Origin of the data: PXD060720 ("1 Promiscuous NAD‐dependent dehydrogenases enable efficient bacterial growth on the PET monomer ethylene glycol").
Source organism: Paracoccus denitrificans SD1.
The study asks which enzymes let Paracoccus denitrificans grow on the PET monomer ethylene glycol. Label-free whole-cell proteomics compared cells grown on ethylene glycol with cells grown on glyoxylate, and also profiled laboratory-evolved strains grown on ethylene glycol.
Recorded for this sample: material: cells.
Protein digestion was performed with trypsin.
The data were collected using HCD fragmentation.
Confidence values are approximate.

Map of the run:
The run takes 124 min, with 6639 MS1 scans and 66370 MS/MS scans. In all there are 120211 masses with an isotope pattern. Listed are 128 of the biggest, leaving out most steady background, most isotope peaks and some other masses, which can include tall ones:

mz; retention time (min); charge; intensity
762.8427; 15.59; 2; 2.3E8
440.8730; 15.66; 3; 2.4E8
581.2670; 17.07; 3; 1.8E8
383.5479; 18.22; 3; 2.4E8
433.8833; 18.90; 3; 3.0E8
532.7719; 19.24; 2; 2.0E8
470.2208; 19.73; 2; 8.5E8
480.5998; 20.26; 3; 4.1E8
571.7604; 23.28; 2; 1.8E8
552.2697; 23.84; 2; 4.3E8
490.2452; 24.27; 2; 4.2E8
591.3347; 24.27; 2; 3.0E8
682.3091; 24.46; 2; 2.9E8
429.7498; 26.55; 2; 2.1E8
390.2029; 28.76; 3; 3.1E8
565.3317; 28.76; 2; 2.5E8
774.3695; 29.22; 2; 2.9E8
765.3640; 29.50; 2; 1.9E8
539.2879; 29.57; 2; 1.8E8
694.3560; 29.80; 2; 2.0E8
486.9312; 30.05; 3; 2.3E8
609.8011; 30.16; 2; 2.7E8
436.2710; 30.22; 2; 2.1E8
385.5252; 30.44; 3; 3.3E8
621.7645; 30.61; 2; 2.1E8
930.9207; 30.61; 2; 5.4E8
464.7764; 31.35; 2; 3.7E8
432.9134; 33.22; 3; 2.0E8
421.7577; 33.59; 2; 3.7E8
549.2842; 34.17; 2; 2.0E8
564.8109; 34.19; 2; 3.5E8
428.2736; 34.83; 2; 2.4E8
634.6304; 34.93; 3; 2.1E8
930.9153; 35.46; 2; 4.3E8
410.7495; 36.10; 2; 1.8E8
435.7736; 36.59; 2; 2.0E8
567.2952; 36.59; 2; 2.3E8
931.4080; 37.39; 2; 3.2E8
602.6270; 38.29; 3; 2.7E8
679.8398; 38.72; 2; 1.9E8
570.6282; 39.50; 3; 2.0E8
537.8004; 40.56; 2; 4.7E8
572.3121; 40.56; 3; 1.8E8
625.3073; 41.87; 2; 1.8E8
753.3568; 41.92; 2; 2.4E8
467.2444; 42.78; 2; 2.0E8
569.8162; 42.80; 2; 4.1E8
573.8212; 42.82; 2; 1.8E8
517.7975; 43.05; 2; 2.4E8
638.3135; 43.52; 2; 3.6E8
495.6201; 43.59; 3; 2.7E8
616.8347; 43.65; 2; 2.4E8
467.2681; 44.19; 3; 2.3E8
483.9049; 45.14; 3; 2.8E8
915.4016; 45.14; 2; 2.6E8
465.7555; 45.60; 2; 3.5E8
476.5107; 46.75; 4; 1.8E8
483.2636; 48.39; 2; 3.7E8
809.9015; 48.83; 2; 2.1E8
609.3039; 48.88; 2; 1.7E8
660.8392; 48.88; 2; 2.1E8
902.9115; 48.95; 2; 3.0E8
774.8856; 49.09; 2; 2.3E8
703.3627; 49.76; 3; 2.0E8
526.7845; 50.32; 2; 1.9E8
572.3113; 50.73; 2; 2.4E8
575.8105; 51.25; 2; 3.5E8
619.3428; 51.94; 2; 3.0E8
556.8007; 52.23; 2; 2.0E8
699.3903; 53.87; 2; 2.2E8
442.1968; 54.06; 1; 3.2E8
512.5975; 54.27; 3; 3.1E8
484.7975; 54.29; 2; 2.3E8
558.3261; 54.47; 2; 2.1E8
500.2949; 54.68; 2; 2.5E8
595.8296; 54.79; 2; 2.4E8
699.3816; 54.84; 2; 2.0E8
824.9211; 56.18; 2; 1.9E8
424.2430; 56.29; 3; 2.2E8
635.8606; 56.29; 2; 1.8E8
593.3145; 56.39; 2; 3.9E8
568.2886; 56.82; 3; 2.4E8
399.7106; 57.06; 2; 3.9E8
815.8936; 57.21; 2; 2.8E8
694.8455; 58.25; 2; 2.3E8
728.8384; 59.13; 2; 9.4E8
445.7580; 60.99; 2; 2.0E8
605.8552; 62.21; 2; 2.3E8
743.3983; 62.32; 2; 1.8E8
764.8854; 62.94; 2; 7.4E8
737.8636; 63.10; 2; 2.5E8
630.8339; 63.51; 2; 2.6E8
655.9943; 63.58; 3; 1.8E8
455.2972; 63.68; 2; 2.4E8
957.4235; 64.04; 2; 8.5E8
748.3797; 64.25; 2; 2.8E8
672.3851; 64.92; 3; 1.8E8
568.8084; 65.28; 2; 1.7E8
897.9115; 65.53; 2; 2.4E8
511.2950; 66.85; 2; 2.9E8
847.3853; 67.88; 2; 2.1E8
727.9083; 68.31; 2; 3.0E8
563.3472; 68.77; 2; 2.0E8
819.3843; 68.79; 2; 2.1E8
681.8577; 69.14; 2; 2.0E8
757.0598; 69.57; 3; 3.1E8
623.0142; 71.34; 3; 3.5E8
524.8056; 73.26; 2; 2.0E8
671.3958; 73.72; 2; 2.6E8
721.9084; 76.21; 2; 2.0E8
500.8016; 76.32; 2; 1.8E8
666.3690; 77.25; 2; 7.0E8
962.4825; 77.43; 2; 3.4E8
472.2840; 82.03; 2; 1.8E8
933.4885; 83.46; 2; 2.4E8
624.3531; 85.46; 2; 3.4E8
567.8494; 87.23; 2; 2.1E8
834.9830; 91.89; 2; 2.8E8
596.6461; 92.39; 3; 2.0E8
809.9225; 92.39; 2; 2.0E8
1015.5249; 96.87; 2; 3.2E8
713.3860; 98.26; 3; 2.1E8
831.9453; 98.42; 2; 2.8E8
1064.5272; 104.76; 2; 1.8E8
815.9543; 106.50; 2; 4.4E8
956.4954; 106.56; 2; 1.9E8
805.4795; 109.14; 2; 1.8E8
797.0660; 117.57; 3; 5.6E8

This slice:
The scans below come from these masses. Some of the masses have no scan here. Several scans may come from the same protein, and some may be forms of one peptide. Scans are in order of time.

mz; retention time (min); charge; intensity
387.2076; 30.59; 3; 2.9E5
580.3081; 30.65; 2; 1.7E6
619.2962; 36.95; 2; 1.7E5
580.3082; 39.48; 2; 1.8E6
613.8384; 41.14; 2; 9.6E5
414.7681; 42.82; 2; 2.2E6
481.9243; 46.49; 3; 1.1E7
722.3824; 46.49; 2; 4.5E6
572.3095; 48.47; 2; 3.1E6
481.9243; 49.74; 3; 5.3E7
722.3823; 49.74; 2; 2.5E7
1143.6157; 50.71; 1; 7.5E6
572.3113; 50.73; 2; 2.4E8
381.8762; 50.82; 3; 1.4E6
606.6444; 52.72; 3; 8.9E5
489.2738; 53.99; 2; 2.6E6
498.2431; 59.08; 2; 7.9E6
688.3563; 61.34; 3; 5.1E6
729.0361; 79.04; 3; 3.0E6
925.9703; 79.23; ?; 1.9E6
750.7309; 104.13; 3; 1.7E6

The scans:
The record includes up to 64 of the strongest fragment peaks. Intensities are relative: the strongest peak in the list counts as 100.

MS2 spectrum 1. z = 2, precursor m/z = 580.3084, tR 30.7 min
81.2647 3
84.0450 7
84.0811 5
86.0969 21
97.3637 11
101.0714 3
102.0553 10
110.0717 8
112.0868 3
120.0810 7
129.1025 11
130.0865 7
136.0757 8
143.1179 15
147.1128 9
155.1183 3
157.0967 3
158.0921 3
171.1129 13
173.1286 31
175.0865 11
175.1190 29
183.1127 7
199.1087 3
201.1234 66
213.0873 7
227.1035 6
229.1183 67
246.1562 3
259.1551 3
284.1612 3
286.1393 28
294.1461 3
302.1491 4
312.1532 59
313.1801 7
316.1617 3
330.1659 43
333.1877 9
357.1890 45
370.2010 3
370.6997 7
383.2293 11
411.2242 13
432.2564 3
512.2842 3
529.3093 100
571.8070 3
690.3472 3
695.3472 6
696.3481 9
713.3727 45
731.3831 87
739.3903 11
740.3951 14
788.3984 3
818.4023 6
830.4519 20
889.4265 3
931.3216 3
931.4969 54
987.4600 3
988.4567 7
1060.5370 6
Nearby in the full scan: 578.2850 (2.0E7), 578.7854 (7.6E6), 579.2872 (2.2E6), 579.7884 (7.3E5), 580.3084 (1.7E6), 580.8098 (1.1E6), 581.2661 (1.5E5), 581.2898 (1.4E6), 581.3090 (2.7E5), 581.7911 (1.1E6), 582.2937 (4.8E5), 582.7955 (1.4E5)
Annotation: 529.3093 y5, 731.3831 y6, 229.1183 b2, 201.1234 a2, 312.1532 b3-H2O, 931.4969 y8, 357.1890 y6-H2O(2+), 713.3727 y6-H2O, 330.1659 b3, 175.1190 y1, 830.4519 y7, 411.2242 b4-H2O, 102.0553 imm E, 333.1877 y3, 84.0450 imm E-H2O, 1060.5370 y9, 302.1491 internal-VW(+15.99), 284.1612 internal-PVS, 432.2564 y4, 246.1562 y2, 112.0868 imm R-NH3, 512.2842 y5-NH3, 158.0921 y1-NH3, 316.1617 y3-NH3
Hits:
- VETVW(+15.99)PVSAR 90%
Protein: 3-hydroxy-D-aspartate aldolase (bhcC, A1B8Z1) (or a close relative)

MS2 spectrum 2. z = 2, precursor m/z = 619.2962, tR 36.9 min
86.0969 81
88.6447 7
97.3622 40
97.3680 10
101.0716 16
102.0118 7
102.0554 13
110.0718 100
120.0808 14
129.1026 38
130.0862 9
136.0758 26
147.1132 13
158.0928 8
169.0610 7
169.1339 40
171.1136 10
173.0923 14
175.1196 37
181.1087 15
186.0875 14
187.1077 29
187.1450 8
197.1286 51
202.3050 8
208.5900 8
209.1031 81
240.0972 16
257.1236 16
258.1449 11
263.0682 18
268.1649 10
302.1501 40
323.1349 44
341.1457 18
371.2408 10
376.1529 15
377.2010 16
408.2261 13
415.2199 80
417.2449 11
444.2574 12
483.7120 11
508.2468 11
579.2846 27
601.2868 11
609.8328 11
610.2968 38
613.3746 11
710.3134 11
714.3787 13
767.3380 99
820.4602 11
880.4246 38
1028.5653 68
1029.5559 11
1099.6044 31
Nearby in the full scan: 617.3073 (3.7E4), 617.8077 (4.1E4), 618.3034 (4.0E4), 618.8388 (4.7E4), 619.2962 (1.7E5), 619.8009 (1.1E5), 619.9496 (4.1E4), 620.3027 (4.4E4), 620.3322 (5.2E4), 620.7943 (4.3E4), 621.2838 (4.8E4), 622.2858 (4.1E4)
Annotation: 767.3380 y7, 86.0969 imm L/I, 302.1501 internal-LGM, 610.2968 precursor-H2O(2+), 129.1026 y1-H2O, 880.4246 y8, 579.2846 y5, 341.1457 b4-NH3, 257.1236 b3, 240.0972 b3-NH3, 101.0716 a1, 377.2010 y3, 186.0875 b2, 102.0554 imm E, 147.1132 y1, 710.3134 y6, 508.2468 y4, 258.1449 y2-H2O, 130.0862 y1-NH3, 158.0928 a2, 169.0610 b2-NH3
Hits:
- QGATLGMAMTEK 99%
Protein: Acyl-CoA dehydrogenase domain protein (Pden_0948, A1B0L5)

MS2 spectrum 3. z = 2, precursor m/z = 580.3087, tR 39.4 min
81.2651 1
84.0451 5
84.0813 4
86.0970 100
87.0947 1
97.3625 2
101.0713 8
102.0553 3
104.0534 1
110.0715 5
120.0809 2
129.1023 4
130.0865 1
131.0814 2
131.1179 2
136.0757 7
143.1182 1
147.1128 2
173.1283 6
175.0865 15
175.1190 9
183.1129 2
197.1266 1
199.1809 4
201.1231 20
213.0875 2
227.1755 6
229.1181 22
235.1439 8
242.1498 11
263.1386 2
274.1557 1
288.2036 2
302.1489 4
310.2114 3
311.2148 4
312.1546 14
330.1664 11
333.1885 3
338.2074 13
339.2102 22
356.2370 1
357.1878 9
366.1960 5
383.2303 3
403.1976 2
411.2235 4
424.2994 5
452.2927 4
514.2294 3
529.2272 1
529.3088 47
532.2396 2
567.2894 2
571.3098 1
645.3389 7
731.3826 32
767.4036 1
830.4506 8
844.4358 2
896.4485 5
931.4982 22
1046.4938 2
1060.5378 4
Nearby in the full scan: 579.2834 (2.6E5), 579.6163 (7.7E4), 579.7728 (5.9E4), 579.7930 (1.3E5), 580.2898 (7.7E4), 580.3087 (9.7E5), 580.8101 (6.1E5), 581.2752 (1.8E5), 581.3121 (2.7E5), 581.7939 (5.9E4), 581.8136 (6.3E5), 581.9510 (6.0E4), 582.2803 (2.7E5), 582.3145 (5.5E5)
Same precursor as scan 1, but 9 min later. Recurring here: scan 1's b3, y1, y3, y5, y6, y7, y8 and y9.
Annotation: 529.3088 y5, 731.3826 y6, 229.1181 b2, 931.4982 y8, 201.1231 a2, 312.1546 b3-H2O, 330.1664 b3, 175.1190 y1, 357.1878 y6-H2O(2+), 830.4506 y7, 896.4485 b8-H2O, 366.1960 y6(2+), 84.0451 imm E-H2O, 411.2235 b4-H2O, 1060.5378 y9, 302.1489 internal-VW(+15.99), 102.0553 imm E, 333.1885 y3, 403.1976 internal-TVW(+15.99), 532.2396 internal-ETVW(+15.99), 197.1266 internal-PV, 274.1557 internal-VW(+15.99)-CO
Hits:
- VETVW(+15.99)PVSAR 90%
Protein: 3-hydroxy-D-aspartate aldolase (bhcC, A1B8Z1) (or a close relative)

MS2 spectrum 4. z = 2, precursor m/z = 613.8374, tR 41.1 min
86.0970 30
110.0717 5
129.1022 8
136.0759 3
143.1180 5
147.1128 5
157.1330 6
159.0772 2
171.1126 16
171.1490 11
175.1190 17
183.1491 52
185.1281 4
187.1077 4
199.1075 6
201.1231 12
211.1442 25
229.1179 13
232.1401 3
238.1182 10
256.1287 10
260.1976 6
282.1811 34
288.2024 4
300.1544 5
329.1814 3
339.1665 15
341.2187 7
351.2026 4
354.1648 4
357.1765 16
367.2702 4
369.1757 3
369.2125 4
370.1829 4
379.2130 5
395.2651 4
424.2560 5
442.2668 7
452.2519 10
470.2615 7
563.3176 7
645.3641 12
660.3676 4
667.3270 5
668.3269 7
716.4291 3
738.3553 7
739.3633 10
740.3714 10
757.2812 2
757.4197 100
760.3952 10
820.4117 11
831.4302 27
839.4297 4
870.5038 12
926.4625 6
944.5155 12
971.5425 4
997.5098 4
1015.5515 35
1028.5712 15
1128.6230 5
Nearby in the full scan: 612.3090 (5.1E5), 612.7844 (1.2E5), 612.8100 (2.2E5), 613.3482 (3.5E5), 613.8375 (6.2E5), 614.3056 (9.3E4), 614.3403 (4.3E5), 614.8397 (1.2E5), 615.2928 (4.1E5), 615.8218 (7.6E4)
Annotation: 757.4197 y7, 282.1811 internal-IPA, 86.0970 imm L/I, 175.1190 y1, 171.1126 a2, 357.1765 b4, 339.1665 b4-H2O, 1028.5712 y10, 870.5038 y8, 452.2519 b5-H2O, 256.1287 b3, 238.1182 b3-H2O, 470.2615 b5, 442.2668 a5, 563.3176 y11(2+), 199.1075 b2, 379.2130 y7(2+), 971.5425 y9, 369.2125 internal-PGTI, 660.3676 y6, 329.1814 a4
Hits:
- TPGTIPATLAER 99%
Protein: Acyl-CoA dehydrogenase domain protein (Pden_0948, A1B0L5)

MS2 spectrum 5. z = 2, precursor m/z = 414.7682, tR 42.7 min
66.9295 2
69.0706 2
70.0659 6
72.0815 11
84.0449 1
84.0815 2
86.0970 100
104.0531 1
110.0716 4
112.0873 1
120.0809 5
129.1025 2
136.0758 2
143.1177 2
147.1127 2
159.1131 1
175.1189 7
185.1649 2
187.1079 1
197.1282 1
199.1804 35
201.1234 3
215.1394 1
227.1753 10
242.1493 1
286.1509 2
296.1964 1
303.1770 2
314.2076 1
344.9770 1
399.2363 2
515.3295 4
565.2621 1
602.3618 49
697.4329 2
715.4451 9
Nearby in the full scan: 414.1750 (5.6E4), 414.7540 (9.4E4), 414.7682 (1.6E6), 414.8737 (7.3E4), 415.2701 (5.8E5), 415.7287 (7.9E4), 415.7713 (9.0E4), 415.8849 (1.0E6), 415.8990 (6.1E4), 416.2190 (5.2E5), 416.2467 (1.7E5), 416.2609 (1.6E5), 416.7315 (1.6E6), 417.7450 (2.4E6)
Annotation: 86.0970 imm L/I, 602.3618 y5, 199.1804 a2, 72.0815 imm V, 227.1753 b2, 715.4451 y6, 175.1189 y1, 515.3295 y4, 201.1234 internal-LS, 286.1509 y2-NH3, 697.4329 y6-H2O, 399.2363 y3-NH3, 303.1770 y2, 159.1131 internal-SV-CO, 242.1493 internal-LQ, 314.2076 b3, 84.0449 imm Q-NH3, 296.1964 b3-H2O, 187.1079 internal-SV, 112.0873 imm R-NH3
Hits:
- ILSVLQR 98%
Protein: Transcriptional regulator, AsnC family (Pden_2266, A1B4B4)

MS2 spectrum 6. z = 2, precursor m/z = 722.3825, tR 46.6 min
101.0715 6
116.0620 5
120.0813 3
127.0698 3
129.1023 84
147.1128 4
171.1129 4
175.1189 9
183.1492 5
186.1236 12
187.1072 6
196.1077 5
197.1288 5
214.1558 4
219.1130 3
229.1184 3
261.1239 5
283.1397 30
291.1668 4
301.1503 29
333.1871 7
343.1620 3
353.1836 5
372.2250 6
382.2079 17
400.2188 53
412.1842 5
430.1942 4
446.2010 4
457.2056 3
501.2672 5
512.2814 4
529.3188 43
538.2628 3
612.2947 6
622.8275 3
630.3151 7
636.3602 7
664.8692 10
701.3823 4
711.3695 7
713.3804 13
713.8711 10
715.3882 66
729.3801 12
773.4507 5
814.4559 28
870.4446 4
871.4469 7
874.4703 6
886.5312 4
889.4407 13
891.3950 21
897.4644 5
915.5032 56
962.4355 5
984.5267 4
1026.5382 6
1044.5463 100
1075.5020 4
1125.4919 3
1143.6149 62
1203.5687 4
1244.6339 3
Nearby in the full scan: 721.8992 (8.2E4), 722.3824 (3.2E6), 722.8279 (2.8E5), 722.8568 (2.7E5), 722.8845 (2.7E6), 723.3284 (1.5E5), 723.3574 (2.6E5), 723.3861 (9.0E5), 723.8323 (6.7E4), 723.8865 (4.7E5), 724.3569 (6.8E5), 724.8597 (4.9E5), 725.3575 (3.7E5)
Annotation: 1044.5463 y9, 715.3882 y6, 1143.6149 y10, 915.5032 y8, 400.2188 b4, 283.1397 b3-H2O, 301.1503 b3, 814.4559 y7, 382.2079 b4-H2O, 713.3804 precursor-H2O(2+), 729.3801 b7, 186.1236 internal-GK, 664.8692 y12(2+), 713.8711 precursor-NH3(2+), 175.1189 y1, 636.3602 y11(2+), 711.3695 b7-H2O, 630.3151 b6, 333.1871 y3, 612.2947 b6-H2O, 372.2250 a4, 1026.5382 y9-H2O, 187.1072 internal-VS, 197.1288 internal-PV, 701.3823 a7, 512.2814 y5-NH3, 229.1184 internal-VE
Hits:
- N(+0.98)GKVETVWPVSAR 99%
Protein: 3-hydroxy-D-aspartate aldolase (bhcC, A1B8Z1) (or a close relative)

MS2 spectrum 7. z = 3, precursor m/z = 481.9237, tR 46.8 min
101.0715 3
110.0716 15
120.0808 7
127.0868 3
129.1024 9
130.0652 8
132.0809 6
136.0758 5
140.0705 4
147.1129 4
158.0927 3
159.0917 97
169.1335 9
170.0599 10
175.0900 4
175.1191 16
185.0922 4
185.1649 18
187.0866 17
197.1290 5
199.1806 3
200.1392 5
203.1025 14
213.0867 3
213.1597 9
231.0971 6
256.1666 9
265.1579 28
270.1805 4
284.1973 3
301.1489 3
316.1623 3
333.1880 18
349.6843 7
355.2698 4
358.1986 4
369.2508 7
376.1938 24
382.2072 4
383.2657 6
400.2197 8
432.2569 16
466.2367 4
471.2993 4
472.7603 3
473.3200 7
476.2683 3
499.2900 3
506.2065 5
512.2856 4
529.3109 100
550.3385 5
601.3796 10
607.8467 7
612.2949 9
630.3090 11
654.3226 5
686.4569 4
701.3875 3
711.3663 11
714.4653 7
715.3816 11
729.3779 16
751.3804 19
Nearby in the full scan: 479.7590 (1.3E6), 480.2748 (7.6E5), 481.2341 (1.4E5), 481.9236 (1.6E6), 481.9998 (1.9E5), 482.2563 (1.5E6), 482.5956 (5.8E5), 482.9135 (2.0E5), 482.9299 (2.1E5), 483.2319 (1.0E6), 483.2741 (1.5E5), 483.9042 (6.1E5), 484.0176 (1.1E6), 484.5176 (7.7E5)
Same neutral mass as scan 6, at another charge and at about the same time. Recurring here: that scan's b3, b4, b6, b7, y1, y3 and y6.
Annotation: 529.3109 y5, 159.0917 imm W, 265.1579 y5(2+), 333.1880 y3, 432.2569 y4, 175.1191 y1, 729.3779 b7, 203.1025 internal-ET-CO, 630.3090 b6, 711.3663 b7-H2O, 715.3816 y6, 169.1335 internal-PV-CO, 612.2949 b6-H2O, 400.2197 b4, 349.6843 y6-NH3(2+), 231.0971 internal-ET, 197.1290 internal-PV, 358.1986 y6(2+), 382.2072 b4-H2O, 512.2856 y5-NH3, 316.1623 y3-NH3, 701.3875 a7, 213.0867 internal-ET-H2O, 301.1489 b3, 158.0927 y1-NH3
Hits:
- N(+0.98)GKVETVWPVSAR 98%
Protein: 3-hydroxy-D-aspartate aldolase (bhcC, A1B8Z1) (or a close relative)

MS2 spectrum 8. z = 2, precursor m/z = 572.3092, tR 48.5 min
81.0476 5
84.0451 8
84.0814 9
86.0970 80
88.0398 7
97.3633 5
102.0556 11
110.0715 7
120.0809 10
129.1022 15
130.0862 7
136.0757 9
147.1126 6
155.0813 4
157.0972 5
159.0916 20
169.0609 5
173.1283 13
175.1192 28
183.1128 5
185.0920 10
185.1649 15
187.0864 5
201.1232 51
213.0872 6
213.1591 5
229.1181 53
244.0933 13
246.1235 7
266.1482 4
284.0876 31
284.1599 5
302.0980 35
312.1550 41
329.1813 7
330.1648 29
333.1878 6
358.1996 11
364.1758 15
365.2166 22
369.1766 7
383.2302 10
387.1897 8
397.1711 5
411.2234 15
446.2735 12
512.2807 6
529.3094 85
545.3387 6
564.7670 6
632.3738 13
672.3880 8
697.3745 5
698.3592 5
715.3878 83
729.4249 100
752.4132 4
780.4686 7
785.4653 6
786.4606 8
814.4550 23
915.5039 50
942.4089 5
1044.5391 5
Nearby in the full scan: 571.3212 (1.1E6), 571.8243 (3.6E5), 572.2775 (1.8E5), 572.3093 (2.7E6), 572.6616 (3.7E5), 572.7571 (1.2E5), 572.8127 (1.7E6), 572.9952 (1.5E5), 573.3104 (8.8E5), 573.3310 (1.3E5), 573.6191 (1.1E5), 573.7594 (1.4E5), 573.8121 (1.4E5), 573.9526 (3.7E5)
Relative to scan 1, the neutral mass is about 16.00 Da lighter. The peaks in common include scan 1's b2, b3, y1, y3 and y5. Moved by the same mass: scan 1's y6 to 715.3878, y7 to 814.4550, y8 to 915.5039, y9 to 1044.5391.
Annotation: 529.3094 y5, 715.3878 y6, 229.1181 b2, 201.1232 a2, 915.5039 y8, 312.1550 b3-H2O, 330.1648 b3, 175.1192 y1, 814.4550 y7, 159.0916 imm W, 411.2234 b4-H2O, 358.1996 y6(2+), 102.0556 imm E, 84.0451 imm E-H2O, 512.2807 y5-NH3, 333.1878 y3, 284.1599 internal-PVS, 1044.5391 y9, 698.3592 y6-NH3, 697.3745 y6-H2O, 266.1482 internal-PVS-H2O
Hits:
- VETVWPVSAR 99%
Protein: 3-hydroxy-D-aspartate aldolase (bhcC, A1B8Z1) (or a close relative)

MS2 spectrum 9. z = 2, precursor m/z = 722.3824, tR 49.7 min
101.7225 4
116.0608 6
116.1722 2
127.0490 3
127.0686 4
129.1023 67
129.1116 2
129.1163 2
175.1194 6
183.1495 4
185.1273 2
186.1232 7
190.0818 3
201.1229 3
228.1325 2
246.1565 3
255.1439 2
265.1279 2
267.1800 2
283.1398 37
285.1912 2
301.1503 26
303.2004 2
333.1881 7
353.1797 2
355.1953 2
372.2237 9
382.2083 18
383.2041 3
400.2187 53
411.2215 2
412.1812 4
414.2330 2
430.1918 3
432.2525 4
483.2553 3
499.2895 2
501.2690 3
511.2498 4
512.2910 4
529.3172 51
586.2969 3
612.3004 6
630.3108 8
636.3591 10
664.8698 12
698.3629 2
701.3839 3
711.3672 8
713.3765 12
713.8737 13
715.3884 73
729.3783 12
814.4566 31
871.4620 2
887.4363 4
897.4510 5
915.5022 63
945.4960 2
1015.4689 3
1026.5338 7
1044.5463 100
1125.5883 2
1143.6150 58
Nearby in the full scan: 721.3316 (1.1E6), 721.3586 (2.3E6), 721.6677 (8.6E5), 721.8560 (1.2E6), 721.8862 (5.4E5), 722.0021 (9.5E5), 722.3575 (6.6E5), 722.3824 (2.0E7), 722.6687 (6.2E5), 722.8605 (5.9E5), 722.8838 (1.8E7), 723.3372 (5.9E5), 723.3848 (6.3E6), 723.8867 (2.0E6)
Same precursor as scan 6, but 3 min later. The peaks in common include that scan's y3, y6, y7, y8, y9, y10, y11(2+) and y12(2+).
Annotation: 1044.5463 y9, 715.3884 y6, 915.5022 y8, 1143.6150 y10, 400.2187 b4, 283.1398 b3-H2O, 814.4566 y7, 301.1503 b3, 382.2083 b4-H2O, 713.8737 precursor-NH3(2+), 729.3783 b7, 713.3765 precursor-H2O(2+), 664.8698 y12(2+), 636.3591 y11(2+), 372.2237 a4, 711.3672 b7-H2O, 630.3108 b6, 186.1232 internal-GK, 333.1881 y3, 1026.5338 y9-H2O, 612.3004 b6-H2O, 175.1194 y1, 897.4510 b8-H2O, 511.2498 b5-H2O, 432.2525 y4, 201.1229 internal-TV, 701.3839 a7, 246.1565 y2, 698.3629 y6-NH3, 355.1953 internal-PVSA, 285.1912 internal-GKV, 414.2330 internal-GKVE
Hits:
- N(+0.98)GKVETVWPVSAR 99%
Protein: 3-hydroxy-D-aspartate aldolase (bhcC, A1B8Z1) (or a close relative)

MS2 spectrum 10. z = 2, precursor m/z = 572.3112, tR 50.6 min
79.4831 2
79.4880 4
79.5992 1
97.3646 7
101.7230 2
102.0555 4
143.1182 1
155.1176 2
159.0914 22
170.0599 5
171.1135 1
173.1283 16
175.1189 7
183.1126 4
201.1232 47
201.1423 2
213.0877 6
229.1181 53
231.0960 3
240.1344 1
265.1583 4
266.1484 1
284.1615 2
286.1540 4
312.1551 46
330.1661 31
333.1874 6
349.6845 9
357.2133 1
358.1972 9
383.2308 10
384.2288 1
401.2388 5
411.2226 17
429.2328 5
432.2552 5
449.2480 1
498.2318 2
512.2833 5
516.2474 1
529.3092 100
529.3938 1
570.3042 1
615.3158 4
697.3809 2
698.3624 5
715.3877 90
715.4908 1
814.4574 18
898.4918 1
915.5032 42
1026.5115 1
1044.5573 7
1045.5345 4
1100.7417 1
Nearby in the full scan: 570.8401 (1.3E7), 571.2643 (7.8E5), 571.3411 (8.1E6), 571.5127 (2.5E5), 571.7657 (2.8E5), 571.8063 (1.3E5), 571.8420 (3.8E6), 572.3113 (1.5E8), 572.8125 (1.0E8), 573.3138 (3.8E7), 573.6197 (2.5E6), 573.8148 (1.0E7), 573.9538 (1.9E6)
The same precursor as scan 8, but 2 min later. Recurring here: that scan's b3, y1, y3, y5, y6, y6(2+), y7 and y8.
Annotation: 529.3092 y5, 715.3877 y6, 229.1181 b2, 201.1232 a2, 312.1551 b3-H2O, 915.5032 y8, 330.1661 b3, 159.0914 imm W, 814.4574 y7, 411.2226 b4-H2O, 358.1972 y6(2+), 349.6845 y6-NH3(2+), 175.1189 y1, 213.0877 internal-ET-H2O, 333.1874 y3, 432.2552 y4, 429.2328 b4, 698.3624 y6-NH3, 512.2833 y5-NH3, 401.2388 a4, 286.1540 internal-VW, 265.1583 y5(2+), 102.0555 imm E, 615.3158 b5, 231.0960 internal-ET, 697.3809 y6-H2O, 284.1615 internal-PVS, 516.2474 internal-ETVW, 266.1484 internal-PVS-H2O, 449.2480 y8-H2O(2+)
Hits:
- VETVWPVSAR 99%
Protein: 3-hydroxy-D-aspartate aldolase (bhcC, A1B8Z1) (or a close relative)

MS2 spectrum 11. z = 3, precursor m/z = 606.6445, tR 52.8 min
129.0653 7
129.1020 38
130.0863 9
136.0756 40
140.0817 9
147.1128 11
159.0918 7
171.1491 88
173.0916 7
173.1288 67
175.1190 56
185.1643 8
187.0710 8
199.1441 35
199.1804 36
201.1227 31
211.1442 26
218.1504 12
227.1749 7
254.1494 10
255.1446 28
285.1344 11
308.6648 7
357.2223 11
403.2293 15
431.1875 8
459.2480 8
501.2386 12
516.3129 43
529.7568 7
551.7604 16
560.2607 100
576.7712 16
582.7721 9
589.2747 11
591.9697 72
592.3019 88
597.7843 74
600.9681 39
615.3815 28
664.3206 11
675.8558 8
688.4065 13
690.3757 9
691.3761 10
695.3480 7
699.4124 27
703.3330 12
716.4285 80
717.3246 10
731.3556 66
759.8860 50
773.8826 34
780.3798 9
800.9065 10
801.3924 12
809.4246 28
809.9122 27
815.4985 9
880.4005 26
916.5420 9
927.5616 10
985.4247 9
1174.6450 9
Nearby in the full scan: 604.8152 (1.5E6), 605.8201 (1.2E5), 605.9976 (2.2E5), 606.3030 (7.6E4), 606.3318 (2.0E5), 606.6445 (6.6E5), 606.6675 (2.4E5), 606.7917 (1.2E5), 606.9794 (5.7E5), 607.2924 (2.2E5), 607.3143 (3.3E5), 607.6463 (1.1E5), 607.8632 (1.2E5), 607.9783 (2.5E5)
Annotation: no assignments
Hits: not identified

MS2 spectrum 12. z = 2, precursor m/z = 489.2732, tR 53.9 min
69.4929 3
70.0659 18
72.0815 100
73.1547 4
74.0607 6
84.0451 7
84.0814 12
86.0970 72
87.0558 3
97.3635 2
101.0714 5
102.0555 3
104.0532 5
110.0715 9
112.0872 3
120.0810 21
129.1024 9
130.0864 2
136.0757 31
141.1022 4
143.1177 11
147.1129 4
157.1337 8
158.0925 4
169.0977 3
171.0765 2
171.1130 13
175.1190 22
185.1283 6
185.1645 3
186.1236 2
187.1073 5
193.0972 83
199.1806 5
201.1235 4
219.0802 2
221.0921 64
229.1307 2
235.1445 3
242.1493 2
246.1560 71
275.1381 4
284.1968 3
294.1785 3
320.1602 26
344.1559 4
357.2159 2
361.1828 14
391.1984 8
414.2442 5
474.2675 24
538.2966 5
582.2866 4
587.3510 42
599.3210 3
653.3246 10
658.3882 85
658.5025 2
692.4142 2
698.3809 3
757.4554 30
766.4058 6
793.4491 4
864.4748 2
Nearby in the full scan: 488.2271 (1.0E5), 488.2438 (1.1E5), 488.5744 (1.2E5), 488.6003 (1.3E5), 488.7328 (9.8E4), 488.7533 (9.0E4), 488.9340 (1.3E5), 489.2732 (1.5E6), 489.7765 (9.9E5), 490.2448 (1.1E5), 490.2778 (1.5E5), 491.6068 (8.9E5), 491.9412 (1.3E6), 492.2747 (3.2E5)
Annotation: 72.0815 imm V, 658.3882 y6, 193.0972 a2, 86.0970 imm L/I, 246.1560 y2, 221.0921 b2, 587.3510 y5, 136.0757 imm Y, 757.4554 y7, 320.1602 b3, 474.2675 y4, 175.1190 y1, 361.1828 y3, 171.1130 internal-VA, 143.1177 internal-VA-CO, 391.1984 b4, 157.1337 internal-AL-CO, 185.1283 internal-AL, 158.0925 y1-NH3, 344.1559 y3-NH3, 284.1968 internal-VAL, 294.1785 y5(2+), 112.0872 imm R-NH3, 229.1307 y2-NH3
Hits:
- GYVALLDAR 99%
Protein: Transcriptional regulator, AsnC family (Pden_2266, A1B4B4)
Further peaks fit a co-eluting peptide: KDIQNVIDTVYR, charge 3, m/z 488.60; its peaks: 357.2159 b3, 538.2966 y4, 653.3246 y5, 698.3809 b6, 766.4058 y6

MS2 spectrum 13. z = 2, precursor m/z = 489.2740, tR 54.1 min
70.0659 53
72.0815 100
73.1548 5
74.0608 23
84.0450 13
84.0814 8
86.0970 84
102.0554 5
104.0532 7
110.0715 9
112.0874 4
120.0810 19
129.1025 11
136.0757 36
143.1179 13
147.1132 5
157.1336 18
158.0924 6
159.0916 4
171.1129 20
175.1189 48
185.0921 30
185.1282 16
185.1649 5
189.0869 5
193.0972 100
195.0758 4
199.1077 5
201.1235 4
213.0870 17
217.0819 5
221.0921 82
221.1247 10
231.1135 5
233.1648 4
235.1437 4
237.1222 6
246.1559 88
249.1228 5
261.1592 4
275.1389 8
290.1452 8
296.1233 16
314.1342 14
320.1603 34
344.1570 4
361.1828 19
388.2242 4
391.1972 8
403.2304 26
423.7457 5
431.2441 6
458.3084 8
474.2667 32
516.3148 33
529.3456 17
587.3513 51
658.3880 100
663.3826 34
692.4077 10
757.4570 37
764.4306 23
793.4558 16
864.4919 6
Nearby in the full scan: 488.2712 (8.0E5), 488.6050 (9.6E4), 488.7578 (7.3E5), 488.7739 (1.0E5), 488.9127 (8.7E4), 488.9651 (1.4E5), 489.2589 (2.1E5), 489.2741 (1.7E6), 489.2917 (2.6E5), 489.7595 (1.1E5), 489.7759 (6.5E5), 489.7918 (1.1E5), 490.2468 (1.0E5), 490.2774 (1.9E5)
The same precursor as scan 12 and at about the same time. Recurring here: scan 12's b4, y1, y2, y3, y4, y5, y6 and y7.
Annotation: 193.0972 a2, 658.3880 y6, 72.0815 imm V, 246.1559 y2, 86.0970 imm L/I, 221.0921 b2, 587.3513 y5, 175.1189 y1, 757.4570 y7, 136.0757 imm Y, 320.1603 b3, 474.2667 y4, 171.1129 internal-VA, 361.1828 y3, 157.1336 internal-AL-CO, 185.1282 internal-AL, 143.1179 internal-VA-CO, 391.1972 b4, 158.0924 y1-NH3, 112.0874 imm R-NH3, 344.1570 y3-NH3
Hits:
- GYVALLDAR 99%
Protein: Transcriptional regulator, AsnC family (Pden_2266, A1B4B4)
Further peaks fit a co-eluting peptide: DPTFILDR, charge 2, m/z 488.76; its peaks: 213.0870 b2, 290.1452 y2, 314.1342 b3, 403.2304 y3, 516.3148 y4, 663.3826 y5, 764.4306 y6

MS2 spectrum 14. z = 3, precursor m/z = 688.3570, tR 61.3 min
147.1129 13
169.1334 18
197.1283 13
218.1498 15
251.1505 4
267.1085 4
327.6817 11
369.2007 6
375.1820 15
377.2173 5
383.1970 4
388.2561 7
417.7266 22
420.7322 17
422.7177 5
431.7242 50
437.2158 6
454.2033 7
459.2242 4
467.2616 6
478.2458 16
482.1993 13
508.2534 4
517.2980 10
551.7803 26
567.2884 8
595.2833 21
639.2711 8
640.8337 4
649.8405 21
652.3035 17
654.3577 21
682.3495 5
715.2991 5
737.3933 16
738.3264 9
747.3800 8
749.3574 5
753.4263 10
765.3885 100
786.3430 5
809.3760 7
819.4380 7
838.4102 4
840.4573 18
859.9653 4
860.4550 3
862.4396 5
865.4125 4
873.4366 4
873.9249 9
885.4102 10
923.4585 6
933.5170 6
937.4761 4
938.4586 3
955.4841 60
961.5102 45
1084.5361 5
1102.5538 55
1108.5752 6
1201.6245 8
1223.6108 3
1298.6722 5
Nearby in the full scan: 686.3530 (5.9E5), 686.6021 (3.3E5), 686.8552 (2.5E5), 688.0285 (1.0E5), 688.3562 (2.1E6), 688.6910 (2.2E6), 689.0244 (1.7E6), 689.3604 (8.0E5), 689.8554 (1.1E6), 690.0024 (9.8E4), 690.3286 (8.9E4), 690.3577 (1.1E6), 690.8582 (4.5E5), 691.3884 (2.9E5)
Annotation: no assignments
Hits: no peptide assigned

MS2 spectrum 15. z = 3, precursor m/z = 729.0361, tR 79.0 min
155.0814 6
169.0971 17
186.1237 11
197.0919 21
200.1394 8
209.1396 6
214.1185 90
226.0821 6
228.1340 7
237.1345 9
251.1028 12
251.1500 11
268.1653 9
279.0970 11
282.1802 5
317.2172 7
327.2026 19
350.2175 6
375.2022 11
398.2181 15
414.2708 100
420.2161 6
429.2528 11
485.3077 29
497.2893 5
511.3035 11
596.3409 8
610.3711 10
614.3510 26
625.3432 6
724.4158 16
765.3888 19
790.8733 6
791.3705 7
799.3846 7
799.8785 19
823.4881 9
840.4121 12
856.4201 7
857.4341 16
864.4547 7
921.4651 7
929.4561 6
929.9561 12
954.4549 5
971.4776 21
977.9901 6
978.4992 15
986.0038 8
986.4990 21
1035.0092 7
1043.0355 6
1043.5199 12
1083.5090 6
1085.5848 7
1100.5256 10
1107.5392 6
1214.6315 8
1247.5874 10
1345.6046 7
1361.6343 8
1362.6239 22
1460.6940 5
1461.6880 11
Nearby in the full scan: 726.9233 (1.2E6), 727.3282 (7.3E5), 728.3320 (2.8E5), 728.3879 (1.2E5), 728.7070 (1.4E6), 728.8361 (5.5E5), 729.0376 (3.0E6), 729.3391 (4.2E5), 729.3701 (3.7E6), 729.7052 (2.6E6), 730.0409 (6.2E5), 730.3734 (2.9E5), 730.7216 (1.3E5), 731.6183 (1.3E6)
Annotation: no assignments
Hits: unknown
Some peaks fit a peptide that may have been co-isolated: VNLFIHVNFENQDEAPGLK, charge 3, m/z 728.71; its peaks: 214.1185 b2, 317.2172 y3, 327.2026 b3, 414.2708 y4, 485.3077 y5, 614.3510 y6, 724.4158 b6, 823.4881 b7, 857.4341 y8, 971.4776 y9, 1100.5256 y10, 1247.5874 y11, 1361.6343 y12, 1460.6940 y13

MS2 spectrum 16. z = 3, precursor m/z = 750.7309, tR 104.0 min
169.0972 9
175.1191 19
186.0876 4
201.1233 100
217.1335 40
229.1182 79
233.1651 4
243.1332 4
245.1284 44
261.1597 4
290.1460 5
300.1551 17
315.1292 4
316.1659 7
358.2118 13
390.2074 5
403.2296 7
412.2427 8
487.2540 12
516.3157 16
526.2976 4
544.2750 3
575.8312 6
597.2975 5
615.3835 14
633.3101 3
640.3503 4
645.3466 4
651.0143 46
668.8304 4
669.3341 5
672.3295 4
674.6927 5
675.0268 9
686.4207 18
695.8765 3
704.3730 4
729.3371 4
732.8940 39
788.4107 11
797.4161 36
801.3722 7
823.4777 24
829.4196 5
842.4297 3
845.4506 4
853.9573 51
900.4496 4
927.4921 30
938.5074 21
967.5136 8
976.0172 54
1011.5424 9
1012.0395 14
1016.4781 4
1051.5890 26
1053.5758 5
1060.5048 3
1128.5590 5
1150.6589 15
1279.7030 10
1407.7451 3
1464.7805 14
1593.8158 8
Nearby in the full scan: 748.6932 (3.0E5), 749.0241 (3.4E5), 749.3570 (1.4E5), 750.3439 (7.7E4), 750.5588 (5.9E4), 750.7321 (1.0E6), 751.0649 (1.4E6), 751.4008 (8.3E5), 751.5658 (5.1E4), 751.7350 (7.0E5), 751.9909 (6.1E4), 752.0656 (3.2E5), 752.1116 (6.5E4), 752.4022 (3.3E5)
Annotation: 201.1233 a2, 229.1182 b2, 976.0172 y17(2+), 853.9573 y15(2+), 651.0143 y17(3+), 245.1284 internal-PF, 217.1335 internal-PF-CO, 732.8940 y13(2+), 797.4161 y14(2+), 927.4921 y16(2+), 1051.5890 y9, 823.4777 y7, 938.5074 y8, 175.1191 y1, 686.4207 y6, 300.1551 b3, 516.3157 y4, 1150.6589 y10, 1012.0395 y18(2+) M+1, 1464.7805 y13, 615.3835 y5, 358.2118 internal-PFL, 487.2540 internal-PFLE, 788.4107 y14-H2O(2+), 1279.7030 y11, 675.0268 y18(3+) M+1, 1011.5424 y18(2+), 169.0972 internal-AP, 412.2427 y7(2+), 1593.8158 y14, 967.5136 y17-NH3(2+), 316.1659 internal-APF, 403.2296 y3, 575.8312 y10(2+), 290.1460 y2, 674.6927 y18(3+), 315.1292 internal-EGQ, 186.0876 internal-GQ, 845.4506 y15-NH3(2+), 526.2976 y9(2+), 243.1332 internal-LE, 261.1597 internal-FL, 640.3503 y11(2+), 233.1651 internal-FL-CO, 695.8765 y12-NH3(2+), 544.2750 b5
Hits:
- DIAPFLEGQEVLDHAVLLDR 99%
Protein: Mandelate racemase/muconate lactonizing enzyme, C-terminal domain protein (Pden_0244, A1AYL4)

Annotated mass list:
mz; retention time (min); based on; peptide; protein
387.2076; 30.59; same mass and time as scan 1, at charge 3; VETVW(+15.99)PVSAR; bhcC (or a close relative)
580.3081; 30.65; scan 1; VETVW(+15.99)PVSAR; bhcC (or a close relative)
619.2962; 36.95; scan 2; QGATLGMAMTEK; Acyl-CoA dehydrogenase domain protein (A1B0L5)
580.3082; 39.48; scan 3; VETVW(+15.99)PVSAR; bhcC (or a close relative)
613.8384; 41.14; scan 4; TPGTIPATLAER; Acyl-CoA dehydrogenase domain protein (A1B0L5)
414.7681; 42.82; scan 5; ILSVLQR; Transcriptional regulator, AsnC family (A1B4B4)
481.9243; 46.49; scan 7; N(+0.98)GKVETVWPVSAR; bhcC (or a close relative)
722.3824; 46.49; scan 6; N(+0.98)GKVETVWPVSAR; bhcC (or a close relative)
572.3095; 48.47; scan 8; VETVWPVSAR; bhcC (or a close relative)
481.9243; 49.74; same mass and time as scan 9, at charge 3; N(+0.98)GKVETVWPVSAR; bhcC (or a close relative)
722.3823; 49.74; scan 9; N(+0.98)GKVETVWPVSAR; bhcC (or a close relative)
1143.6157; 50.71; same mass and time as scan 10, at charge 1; VETVWPVSAR; bhcC (or a close relative)
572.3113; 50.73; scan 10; VETVWPVSAR; bhcC (or a close relative)
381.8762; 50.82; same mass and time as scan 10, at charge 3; VETVWPVSAR; bhcC (or a close relative)
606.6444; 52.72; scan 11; no label; -
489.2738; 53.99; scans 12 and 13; GYVALLDAR; Transcriptional regulator, AsnC family (A1B4B4)
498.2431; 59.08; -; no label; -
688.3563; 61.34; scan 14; no label; -
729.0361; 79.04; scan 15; no label; -
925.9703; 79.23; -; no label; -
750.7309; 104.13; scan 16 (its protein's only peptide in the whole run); DIAPFLEGQEVLDHAVLLDR; Mandelate racemase/muconate lactonizing enzyme, C-terminal domain protein (A1AYL4) (rests on one peptide)

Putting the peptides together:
- Scans 1, 3, 6, 7, 8, 9 and 10: 2 peptides of 3-hydroxy-D-aspartate aldolase (bhcC, A1B8Z1). These scans cover residues 371-383 of its 387 residues. Each could also come from a close relative.
- Scans 2 and 4: 2 peptides of Acyl-CoA dehydrogenase domain protein (Pden_0948, A1B0L5). These scans cover residues 177-188 and 521-532 of its 542 residues.
- Scans 5, 12 and 13: 2 peptides of Transcriptional regulator, AsnC family (Pden_2266, A1B4B4). These scans cover residues 11-17 and 52-60 of its 153 residues.